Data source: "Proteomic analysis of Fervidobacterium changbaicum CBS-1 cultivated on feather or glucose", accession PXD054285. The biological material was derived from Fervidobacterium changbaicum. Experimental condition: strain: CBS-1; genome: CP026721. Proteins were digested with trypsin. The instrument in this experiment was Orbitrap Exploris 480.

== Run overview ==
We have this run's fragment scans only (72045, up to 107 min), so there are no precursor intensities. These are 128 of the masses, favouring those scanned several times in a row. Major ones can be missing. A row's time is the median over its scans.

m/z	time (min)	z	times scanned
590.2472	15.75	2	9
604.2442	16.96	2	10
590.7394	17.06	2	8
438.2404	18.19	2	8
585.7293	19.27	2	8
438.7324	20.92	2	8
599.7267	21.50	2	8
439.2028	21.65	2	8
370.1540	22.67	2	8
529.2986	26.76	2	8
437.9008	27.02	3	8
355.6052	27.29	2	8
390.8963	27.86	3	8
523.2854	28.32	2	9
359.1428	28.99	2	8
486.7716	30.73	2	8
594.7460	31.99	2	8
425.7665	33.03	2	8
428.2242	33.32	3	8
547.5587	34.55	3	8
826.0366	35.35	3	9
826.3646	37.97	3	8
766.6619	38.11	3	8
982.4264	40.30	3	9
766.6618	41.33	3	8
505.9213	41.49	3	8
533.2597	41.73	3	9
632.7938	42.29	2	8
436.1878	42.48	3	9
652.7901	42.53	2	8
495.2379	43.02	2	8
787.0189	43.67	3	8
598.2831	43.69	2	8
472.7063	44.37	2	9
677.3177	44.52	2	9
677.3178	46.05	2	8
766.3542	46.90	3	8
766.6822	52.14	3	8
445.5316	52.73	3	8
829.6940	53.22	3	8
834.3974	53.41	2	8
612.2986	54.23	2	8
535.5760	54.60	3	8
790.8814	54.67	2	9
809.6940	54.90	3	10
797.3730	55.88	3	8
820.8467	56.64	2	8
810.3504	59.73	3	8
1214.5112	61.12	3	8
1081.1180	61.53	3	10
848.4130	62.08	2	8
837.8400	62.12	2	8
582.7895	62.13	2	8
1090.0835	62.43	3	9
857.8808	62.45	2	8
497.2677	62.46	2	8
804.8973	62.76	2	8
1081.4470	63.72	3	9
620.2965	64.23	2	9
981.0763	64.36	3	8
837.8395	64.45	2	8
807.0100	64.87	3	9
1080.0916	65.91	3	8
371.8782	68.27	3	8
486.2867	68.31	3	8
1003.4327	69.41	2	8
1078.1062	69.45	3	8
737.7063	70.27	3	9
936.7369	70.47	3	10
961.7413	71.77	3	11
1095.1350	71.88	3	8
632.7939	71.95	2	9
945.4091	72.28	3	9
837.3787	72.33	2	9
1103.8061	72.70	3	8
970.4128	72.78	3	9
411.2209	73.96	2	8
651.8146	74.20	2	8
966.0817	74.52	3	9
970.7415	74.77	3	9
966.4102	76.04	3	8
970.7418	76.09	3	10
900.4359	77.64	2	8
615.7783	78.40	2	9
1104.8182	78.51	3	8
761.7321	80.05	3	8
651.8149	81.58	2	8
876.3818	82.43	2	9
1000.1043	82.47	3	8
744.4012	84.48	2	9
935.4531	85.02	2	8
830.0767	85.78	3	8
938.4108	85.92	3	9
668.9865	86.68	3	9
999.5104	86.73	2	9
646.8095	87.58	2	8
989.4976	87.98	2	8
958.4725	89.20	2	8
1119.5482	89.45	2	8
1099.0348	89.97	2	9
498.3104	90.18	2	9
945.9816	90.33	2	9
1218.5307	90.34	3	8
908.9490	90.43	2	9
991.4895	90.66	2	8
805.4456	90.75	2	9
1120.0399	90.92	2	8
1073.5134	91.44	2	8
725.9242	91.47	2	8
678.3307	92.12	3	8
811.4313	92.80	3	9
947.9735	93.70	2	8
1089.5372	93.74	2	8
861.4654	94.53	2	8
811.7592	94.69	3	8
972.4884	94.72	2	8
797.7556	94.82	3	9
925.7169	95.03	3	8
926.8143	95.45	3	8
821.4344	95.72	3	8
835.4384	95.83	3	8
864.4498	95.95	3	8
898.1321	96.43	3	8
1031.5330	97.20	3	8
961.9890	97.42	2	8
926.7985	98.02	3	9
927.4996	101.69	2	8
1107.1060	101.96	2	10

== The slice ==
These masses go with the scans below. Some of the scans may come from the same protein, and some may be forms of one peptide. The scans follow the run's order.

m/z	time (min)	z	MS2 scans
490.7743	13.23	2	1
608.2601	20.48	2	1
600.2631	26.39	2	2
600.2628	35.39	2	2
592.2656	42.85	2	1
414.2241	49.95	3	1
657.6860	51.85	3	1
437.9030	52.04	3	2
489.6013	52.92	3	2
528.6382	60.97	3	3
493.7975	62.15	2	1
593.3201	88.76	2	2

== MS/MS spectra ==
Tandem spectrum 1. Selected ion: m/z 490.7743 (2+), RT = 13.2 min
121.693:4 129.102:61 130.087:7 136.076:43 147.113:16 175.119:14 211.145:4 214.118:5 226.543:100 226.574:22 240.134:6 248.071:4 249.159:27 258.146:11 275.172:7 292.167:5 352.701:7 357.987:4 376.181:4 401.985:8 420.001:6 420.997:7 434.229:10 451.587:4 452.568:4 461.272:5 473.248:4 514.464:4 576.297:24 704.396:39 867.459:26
Fragment ions: 129.102 is y1-H2O, 130.087 is y1-NH3, 136.076 is imm. Y, 147.113 is y1, 249.159 is a2, 258.146 is y2-NH3, 275.172 is y2, 292.167 is int(YK), 352.701 is y6^2, 434.229 is y7^2, 461.272 is y4, 576.297 is y5, 704.396 is y6, 867.459 is y7
Rank 1: IYKDSVQK
Probability correct: 0.99

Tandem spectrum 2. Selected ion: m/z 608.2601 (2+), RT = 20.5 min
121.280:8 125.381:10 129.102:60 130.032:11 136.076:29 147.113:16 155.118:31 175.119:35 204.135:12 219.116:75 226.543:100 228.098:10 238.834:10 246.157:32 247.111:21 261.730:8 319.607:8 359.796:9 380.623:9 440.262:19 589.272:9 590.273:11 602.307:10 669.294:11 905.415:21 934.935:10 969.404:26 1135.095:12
Fragment ions: 129.102 is y1-H2O, 147.113 is y1, 204.135 is y2, 219.116 is a2, 247.111 is b2, 669.294 is y6, 905.415 is y9-CH4SO, 969.404 is y9
Rank 1: M(+15.99)VGNEGM(+15.99)NFGK
Probability correct: 0.90

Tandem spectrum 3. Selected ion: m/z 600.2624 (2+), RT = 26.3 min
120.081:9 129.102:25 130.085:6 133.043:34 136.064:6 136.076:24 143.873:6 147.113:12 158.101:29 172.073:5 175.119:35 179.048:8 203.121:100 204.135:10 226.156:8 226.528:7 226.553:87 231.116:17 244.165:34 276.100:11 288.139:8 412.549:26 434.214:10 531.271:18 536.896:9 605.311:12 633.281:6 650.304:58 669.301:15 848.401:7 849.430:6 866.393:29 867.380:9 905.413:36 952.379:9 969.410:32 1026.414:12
Relative to scan 2, the neutral mass is about 16.00 Da lighter. Shared peaks include scan 2's y1, y2, y6 and y9. Moved by the same mass: scan 2's b2 to 231.116.
Fragment ions: 120.081 is imm. F, 129.102 is y1-H2O, 130.085 is y1-NH3, 147.113 is y1, 203.121 is a2, 204.135 is y2, 231.116 is b2, 288.139 is b3, 669.301 is y6, 905.413 is y9-CH4SO, 952.379 is y9-NH3, 969.410 is y9
Rank 1: MVGNEGM(+15.99)NFGK
Probability correct: 0.99

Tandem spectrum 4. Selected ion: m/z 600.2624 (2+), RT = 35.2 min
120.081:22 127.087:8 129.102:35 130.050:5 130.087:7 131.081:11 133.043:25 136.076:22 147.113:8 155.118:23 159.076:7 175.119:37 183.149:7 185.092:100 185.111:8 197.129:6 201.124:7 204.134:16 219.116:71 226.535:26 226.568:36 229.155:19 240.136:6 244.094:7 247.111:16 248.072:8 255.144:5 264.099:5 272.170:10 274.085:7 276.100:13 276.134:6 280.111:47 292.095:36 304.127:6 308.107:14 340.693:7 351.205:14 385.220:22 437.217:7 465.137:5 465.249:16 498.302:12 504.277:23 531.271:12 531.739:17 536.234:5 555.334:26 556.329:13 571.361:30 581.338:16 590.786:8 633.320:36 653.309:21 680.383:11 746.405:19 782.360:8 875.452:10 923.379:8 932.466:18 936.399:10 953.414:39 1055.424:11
Against scan 2, the neutral mass is about 16.00 Da lighter. Recurring here: scan 2's b2, y1 and y2. Moved by the same mass: scan 2's y6 to 653.309, y9 to 953.414.
Fragment ions: 120.081 is imm. F, 129.102 is y1-H2O, 130.087 is y1-NH3, 147.113 is y1, 204.134 is y2, 219.116 is a2, 240.136 is b3-CH4SO, 247.111 is b2, 276.134 is a3, 304.127 is b3, 351.205 is y3, 465.249 is y4, 653.309 is y6, 782.360 is y7, 936.399 is y9-NH3, 953.414 is y9
Rank 1: M(+15.99)VGNEGMNFGK
Probability correct: 0.99

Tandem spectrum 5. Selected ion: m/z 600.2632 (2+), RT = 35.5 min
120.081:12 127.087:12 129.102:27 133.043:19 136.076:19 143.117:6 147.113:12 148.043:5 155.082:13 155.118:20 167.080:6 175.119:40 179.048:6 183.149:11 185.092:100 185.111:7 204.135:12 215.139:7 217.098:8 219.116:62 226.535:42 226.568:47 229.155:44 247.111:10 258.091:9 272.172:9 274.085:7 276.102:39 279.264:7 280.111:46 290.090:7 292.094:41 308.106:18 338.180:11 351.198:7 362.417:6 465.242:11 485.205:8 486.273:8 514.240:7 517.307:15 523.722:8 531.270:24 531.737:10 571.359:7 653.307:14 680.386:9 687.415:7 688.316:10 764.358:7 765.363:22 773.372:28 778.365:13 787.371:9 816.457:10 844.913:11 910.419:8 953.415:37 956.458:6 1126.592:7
The same precursor as scan 4 and at about the same time. The peaks in common include scan 4's b2, y1, y2, y3, y4, y6 and y9.
Fragment ions: 120.081 is imm. F, 129.102 is y1-H2O, 147.113 is y1, 204.135 is y2, 219.116 is a2, 247.111 is b2, 351.198 is y3, 465.242 is y4, 653.307 is y6, 953.415 is y9
Rank 1: M(+15.99)VGNEGMNFGK
Probability correct: 0.99

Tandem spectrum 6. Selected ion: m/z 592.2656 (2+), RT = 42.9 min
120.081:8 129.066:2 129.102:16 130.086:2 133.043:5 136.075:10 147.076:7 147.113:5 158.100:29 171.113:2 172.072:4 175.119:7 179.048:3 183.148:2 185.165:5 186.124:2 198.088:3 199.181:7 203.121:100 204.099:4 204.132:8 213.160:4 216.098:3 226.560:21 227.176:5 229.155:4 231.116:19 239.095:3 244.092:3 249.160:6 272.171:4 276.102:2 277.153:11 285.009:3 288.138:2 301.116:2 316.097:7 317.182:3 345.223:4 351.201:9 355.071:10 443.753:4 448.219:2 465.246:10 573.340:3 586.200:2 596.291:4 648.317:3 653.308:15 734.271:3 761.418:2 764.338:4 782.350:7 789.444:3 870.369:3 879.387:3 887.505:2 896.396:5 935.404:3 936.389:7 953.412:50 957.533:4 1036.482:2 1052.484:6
Against scan 3, this peptide measures about 15.99 Da lighter. The peaks in common include scan 3's b2, b3, y1 and y2. Shifted by that mass: that scan's y6 to 653.308, y9 to 953.412.
Fragment ions: 120.081 is imm. F, 129.102 is y1-H2O, 130.086 is y1-NH3, 147.113 is y1, 172.072 is int(GN), 186.124 is y2-H2O, 203.121 is a2, 204.132 is y2, 216.098 is int(NE-CO), 231.116 is b2, 244.092 is int(NE), 288.138 is b3, 301.116 is int(GNE), 351.201 is y3, 448.219 is y4-NH3, 465.246 is y4, 596.291 is y5, 653.308 is y6, 764.338 is y7-H2O, 782.350 is y7, 896.396 is y8, 935.404 is y9-H2O, 936.389 is y9-NH3, 953.412 is y9, 1052.484 is y10
Rank 1: MVGNEGMNFGK
Probability correct: 0.99

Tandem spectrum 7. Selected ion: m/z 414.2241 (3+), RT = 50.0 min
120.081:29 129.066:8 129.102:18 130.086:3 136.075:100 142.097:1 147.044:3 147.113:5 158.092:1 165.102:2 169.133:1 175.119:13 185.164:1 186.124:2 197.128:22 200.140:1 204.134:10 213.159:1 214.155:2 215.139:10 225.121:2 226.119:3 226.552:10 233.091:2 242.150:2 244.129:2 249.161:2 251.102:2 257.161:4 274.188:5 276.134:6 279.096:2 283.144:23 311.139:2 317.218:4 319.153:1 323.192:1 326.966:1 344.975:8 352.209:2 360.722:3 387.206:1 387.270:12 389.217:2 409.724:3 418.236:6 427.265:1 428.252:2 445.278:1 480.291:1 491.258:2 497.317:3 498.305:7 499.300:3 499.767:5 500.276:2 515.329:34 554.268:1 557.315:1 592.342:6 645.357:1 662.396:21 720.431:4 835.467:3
Fragment ions: 120.081 is imm. F, 129.102 is y1-H2O, 130.086 is y1-NH3, 136.075 is imm. Y, 147.113 is y1, 186.124 is y2-H2O, 204.134 is y2, 214.155 is int(QI-CO), 215.139 is a2, 225.121 is b2-H2O, 242.150 is int(QI), 244.129 is int(DK), 251.102 is int(YD-CO), 276.134 is int(FQ), 279.096 is int(YD), 317.218 is y3, 352.209 is y6-NH3^2, 360.722 is y6^2, 389.217 is int(FQI), 409.724 is y7-NH3^2, 418.236 is y7^2, 427.265 is y4-H2O, 428.252 is y4-NH3, 445.278 is y4, 491.258 is y8-NH3^2, 499.767 is y8^2, 592.342 is y5, 720.431 is y6, 835.467 is y7
Rank 1: EIYDKFQIGK
Probability correct: 0.99

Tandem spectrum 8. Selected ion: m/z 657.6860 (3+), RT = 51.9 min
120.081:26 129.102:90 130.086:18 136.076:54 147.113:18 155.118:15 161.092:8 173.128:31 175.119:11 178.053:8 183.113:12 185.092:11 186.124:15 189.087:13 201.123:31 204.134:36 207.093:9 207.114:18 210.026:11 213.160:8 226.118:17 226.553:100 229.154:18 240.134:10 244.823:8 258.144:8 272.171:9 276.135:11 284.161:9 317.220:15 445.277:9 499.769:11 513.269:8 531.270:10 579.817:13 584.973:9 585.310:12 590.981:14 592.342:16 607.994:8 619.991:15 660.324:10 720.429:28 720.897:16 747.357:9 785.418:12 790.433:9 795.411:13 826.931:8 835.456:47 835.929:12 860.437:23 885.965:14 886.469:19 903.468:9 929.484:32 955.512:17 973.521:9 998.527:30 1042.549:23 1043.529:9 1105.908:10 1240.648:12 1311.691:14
Compared with scan 7, the neutral mass is about 730.39 Da heavier. The peaks in common include that scan's y1, y2, y3, y4, y5, y7 and y8^2.
Fragment ions: 120.081 is imm. F, 129.102 is y1-H2O, 130.086 is y1-NH3, 136.076 is imm. Y, 147.113 is y1, 161.092 is int(ST-CO), 173.128 is a2, 183.113 is b2-H2O, 186.124 is y2-H2O, 189.087 is int(ST), 201.123 is b2, 204.134 is y2, 240.134 is int(EK-H2O), 258.144 is int(EK), 276.135 is int(FQ), 284.161 is b3-H2O, 317.220 is y3, 445.277 is y4, 499.769 is y8^2, 590.981 is y15^3, 592.342 is y5, 619.991 is y16^3, 826.931 is y14-NH3^2, 835.456 is y7, 860.437 is b8, 885.965 is y15^2, 886.469 is y15^2 isotope, 929.484 is y16^2, 955.512 is b9-H2O, 973.521 is b9, 998.527 is y8, 1240.648 is y10, 1311.691 is y11
Rank 1: LSTTEKAEIYDKFQIGK
Probability correct: 0.99

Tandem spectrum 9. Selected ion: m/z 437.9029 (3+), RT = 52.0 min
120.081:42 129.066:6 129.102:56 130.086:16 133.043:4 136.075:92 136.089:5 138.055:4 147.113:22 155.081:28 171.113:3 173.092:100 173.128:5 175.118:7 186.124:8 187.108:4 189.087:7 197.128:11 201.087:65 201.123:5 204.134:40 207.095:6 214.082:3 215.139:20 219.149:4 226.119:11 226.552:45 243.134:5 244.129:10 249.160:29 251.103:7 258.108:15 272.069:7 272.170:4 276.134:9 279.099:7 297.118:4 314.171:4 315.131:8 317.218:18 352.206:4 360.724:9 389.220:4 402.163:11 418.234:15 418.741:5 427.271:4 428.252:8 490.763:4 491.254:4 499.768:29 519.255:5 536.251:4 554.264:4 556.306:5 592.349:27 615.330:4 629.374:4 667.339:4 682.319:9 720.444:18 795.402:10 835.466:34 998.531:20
Relative to scan 7, this peptide measures about 71.04 Da heavier. The peaks in common include that scan's y2, y3, y5, y6, y6^2, y7, y7^2 and y8^2.
Fragment ions: 120.081 is imm. F, 129.102 is y1-H2O, 130.086 is y1-NH3, 136.075 is imm. Y, 147.113 is y1, 171.113 is int(IG), 173.092 is a2, 186.124 is y2-H2O, 187.108 is y2-NH3, 201.087 is b2, 204.134 is y2, 215.139 is int(EI-CO), 243.134 is int(EI), 244.129 is int(DK), 251.103 is int(YD-CO), 276.134 is int(FQ), 279.099 is int(YD), 314.171 is b3, 317.218 is y3, 352.206 is y6-NH3^2, 360.724 is y6^2, 389.220 is int(FQI), 418.234 is y7^2, 428.252 is y4-NH3, 490.763 is y8-H2O^2, 491.254 is y8-NH3^2, 499.768 is y8^2, 519.255 is int(DKFQ), 554.264 is int(YDKF), 556.306 is y9^2, 592.349 is y5, 720.444 is y6, 835.466 is y7, 998.531 is y8
Rank 1: AEIYDKFQIGK
Probability correct: 0.99

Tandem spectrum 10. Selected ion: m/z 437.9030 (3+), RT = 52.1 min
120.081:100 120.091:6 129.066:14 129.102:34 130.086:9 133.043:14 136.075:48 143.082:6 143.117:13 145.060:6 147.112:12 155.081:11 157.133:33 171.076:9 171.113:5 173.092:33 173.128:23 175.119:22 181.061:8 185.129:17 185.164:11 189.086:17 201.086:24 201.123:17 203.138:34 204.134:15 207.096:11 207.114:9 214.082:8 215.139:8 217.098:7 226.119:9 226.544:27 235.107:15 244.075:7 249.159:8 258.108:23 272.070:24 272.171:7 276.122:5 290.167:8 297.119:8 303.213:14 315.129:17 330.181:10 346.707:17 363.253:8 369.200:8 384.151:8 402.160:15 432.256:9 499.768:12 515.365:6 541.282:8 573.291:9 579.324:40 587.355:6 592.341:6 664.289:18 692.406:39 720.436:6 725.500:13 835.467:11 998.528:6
The same precursor as scan 9 and at about the same time. Shared peaks include that scan's b2, y1, y2, y5, y6, y7, y8 and y8^2.
Fragment ions: 120.081 is imm. F, 129.102 is y1-H2O, 130.086 is y1-NH3, 136.075 is imm. Y, 147.112 is y1, 173.092 is a2, 201.086 is b2, 204.134 is y2, 499.768 is y8^2, 592.341 is y5, 720.436 is y6, 835.467 is y7, 998.528 is y8
Rank 1: AEIYDKFQIGK
Probability correct: 0.99

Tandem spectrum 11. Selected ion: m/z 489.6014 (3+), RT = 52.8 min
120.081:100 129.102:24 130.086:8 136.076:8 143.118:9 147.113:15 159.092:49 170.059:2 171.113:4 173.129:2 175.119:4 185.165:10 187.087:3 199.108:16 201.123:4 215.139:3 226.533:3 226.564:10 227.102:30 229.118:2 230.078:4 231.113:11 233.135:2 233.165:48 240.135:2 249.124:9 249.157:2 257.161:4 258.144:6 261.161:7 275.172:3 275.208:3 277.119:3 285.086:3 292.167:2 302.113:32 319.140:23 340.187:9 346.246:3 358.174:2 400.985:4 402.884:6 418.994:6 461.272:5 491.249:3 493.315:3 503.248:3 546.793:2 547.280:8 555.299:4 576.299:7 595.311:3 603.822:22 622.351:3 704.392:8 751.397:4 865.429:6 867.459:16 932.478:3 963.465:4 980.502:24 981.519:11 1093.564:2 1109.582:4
Relative to scan 1, the neutral mass is about 486.25 Da heavier. Shared peaks include scan 1's y1, y2, y4, y5, y6 and y7.
Fragment ions: 120.081 is imm. F, 129.102 is y1-H2O, 130.086 is y1-NH3, 136.076 is imm. Y, 147.113 is y1, 199.108 is int(PE-CO), 227.102 is int(PE), 233.165 is a2, 257.161 is y2-H2O, 258.144 is y2-NH3, 261.161 is b2, 275.172 is y2, 292.167 is int(YK), 340.187 is int(LPE), 402.884 is y10^3, 461.272 is y4, 503.248 is int(PEIY), 547.280 is b9^2, 555.299 is y9^2, 576.299 is y5, 595.311 is y10-NH3^2, 603.822 is y10^2, 704.392 is y6, 867.459 is y7, 1093.564 is b9, 1109.582 is y9
Rank 1: FLPEIYKDSVQK
Probability correct: 0.99

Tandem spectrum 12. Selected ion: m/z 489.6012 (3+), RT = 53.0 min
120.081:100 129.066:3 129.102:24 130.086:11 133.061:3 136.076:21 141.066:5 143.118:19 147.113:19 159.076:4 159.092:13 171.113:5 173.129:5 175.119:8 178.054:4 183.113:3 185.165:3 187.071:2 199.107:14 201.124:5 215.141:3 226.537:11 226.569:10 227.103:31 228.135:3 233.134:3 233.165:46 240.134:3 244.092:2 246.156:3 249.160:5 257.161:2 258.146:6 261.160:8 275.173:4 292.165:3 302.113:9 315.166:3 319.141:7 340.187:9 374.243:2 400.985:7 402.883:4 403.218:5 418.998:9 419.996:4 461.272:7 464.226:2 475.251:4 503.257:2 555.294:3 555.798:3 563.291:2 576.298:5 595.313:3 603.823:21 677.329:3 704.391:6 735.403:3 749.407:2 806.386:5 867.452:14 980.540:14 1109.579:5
The same precursor as scan 11 and at about the same time. Recurring here: scan 11's y4, y5, y6, y7, y9, y9^2, y10^2 and y10^3.
Fragment ions: 120.081 is imm. F, 129.102 is y1-H2O, 130.086 is y1-NH3, 136.076 is imm. Y, 147.113 is y1, 199.107 is int(PE-CO), 227.103 is int(PE), 228.135 is int(VQ), 233.165 is a2, 257.161 is y2-H2O, 258.146 is y2-NH3, 261.160 is b2, 275.173 is y2, 292.165 is int(YK), 315.166 is int(SVQ), 340.187 is int(LPE), 374.243 is y3, 402.883 is y10^3, 403.218 is y10^3 isotope, 461.272 is y4, 555.294 is y9^2, 555.798 is y9^2 isotope, 576.298 is y5, 595.313 is y10-NH3^2, 603.823 is y10^2, 704.391 is y6, 867.452 is y7, 980.540 is y8, 1109.579 is y9
Rank 1: FLPEIYKDSVQK
Probability correct: 0.99

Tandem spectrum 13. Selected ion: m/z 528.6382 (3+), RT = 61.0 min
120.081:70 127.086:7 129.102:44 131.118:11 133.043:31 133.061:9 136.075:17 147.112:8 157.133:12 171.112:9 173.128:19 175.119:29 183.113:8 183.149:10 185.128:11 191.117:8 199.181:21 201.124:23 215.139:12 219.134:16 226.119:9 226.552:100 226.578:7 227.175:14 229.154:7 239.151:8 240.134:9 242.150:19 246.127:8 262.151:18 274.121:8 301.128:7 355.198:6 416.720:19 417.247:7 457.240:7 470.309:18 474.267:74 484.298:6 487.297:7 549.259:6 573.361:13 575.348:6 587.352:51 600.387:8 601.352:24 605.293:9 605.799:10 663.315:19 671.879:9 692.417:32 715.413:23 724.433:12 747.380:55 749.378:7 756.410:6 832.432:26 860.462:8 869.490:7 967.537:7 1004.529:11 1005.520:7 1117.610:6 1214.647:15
Fragment ions: 133.043 is imm. C(cam), 175.119 is y1, 242.150 is b2, 355.198 is int(PLGS), 417.247 is y3, 457.240 is y4-NH3, 474.267 is y4, 587.352 is y5, 671.879 is y12^2, 724.433 is b7, 747.380 is y6, 860.462 is y7, 1004.529 is y9, 1117.610 is y10, 1214.647 is y11
Rank 1: IQKPLGSIC(+57.02)LGLER
Probability correct: 0.99

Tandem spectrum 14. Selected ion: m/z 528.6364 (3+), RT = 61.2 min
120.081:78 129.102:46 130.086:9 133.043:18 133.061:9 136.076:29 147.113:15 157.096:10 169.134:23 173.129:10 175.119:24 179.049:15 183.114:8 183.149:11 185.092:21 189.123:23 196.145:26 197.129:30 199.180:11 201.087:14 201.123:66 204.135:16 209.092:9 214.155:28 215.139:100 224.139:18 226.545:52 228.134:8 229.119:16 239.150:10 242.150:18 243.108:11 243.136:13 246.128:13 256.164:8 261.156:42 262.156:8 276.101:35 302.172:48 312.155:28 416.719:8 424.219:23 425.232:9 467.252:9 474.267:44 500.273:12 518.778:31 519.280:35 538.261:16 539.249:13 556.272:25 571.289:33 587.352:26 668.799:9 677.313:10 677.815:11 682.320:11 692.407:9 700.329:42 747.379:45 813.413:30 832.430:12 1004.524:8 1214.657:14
The same precursor as scan 13 and at about the same time. The peaks in common include scan 13's b2, y1, y4, y5, y6, y9 and y11.
Fragment ions: 133.043 is imm. C(cam), 175.119 is y1, 214.155 is a2, 224.139 is b2-H2O, 242.150 is b2, 474.267 is y4, 587.352 is y5, 747.379 is y6, 1004.524 is y9, 1214.657 is y11
Rank 1: IQKPLGSIC(+57.02)LGLER
Probability correct: 0.99
Further peaks fit a co-eluting peptide: QLIEFYGGK [z=2] - 147.113 is y1, 204.135 is y2, 261.156 is y3, 424.219 is y4, 571.289 is y5, 700.329 is y6, 813.413 is y7

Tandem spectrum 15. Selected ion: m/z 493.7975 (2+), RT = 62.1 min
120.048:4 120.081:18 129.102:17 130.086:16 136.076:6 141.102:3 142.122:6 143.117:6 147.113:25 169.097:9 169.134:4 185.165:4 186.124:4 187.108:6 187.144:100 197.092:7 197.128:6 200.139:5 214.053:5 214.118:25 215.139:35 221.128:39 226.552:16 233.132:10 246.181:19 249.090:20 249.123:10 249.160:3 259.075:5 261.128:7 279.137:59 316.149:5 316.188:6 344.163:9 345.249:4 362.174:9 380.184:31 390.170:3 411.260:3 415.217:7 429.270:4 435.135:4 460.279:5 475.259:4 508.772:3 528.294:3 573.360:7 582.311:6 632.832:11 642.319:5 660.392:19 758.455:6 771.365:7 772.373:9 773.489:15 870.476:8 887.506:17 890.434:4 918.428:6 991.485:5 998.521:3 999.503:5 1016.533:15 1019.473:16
Fragment ions: 129.102 is y1-H2O, 130.086 is y1-NH3, 147.113 is y1, 186.124 is a2, 197.092 is b2-NH3, 214.118 is b2, 246.181 is y2, 316.149 is int(SLD), 345.249 is y3, 415.217 is int(SLDV), 460.279 is y4, 573.360 is y5, 660.392 is y6
Rank 1: VNLSLDVVK
Probability correct: 0.99

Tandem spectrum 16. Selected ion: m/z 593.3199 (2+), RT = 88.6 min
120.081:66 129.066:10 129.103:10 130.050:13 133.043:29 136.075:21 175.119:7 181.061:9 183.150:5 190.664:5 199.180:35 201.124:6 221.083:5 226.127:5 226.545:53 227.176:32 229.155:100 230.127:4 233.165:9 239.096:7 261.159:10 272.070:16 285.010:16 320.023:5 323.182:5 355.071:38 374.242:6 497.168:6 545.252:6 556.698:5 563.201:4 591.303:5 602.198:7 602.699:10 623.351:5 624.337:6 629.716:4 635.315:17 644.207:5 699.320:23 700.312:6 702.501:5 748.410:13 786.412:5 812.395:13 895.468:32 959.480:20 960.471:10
Fragment ions: 120.081 is imm. F, 175.119 is y1, 199.180 is a2, 227.176 is b2, 374.242 is b3, 635.315 is y5-CH4SO, 699.320 is y5, 812.395 is y6, 895.468 is y7-CH4SO, 959.480 is y7
Rank 1: ILFLFEM(+15.99)TR
Probability correct: 0.55

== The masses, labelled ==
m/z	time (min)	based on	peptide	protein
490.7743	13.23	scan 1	IYKDSVQK	Major Facilitator Superfamily protein (A0ABX5QSR6)
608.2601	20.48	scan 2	M(+15.99)VGNEGM(+15.99)NFGK	Major Facilitator Superfamily protein (A0ABX5QSR6)
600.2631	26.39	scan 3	MVGNEGM(+15.99)NFGK	Major Facilitator Superfamily protein (A0ABX5QSR6)
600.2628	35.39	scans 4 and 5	M(+15.99)VGNEGMNFGK	Major Facilitator Superfamily protein (A0ABX5QSR6)
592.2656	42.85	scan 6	MVGNEGMNFGK	Major Facilitator Superfamily protein (A0ABX5QSR6)
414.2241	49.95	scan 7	EIYDKFQIGK	Major Facilitator Superfamily protein (A0ABX5QSR6)
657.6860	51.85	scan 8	LSTTEKAEIYDKFQIGK	Major Facilitator Superfamily protein (A0ABX5QSR6)
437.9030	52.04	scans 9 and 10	AEIYDKFQIGK	Major Facilitator Superfamily protein (A0ABX5QSR6)
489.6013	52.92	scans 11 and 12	FLPEIYKDSVQK	Major Facilitator Superfamily protein (A0ABX5QSR6)
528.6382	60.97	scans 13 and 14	IQKPLGSIC(+57.02)LGLER	Major Facilitator Superfamily protein (A0ABX5QSR6)
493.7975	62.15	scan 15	VNLSLDVVK	Major Facilitator Superfamily protein (A0ABX5QSR6)
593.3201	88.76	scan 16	ILFLFEM(+15.99)TR (uncertain)	Major Facilitator Superfamily protein (A0ABX5QSR6), if the peptide is right

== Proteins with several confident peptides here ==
- Scans 1, 2, 3, 4, 5, 6, 7, 8, 9, 10, 11, 12, 13, 14 and 15: 8 peptides of Major Facilitator Superfamily protein (CBS1_07285, A0ABX5QSR6). These scans cover residues 3-13, 214-230, 243-251 and 351-376 of its 435 residues. Scan 16 may belong here too.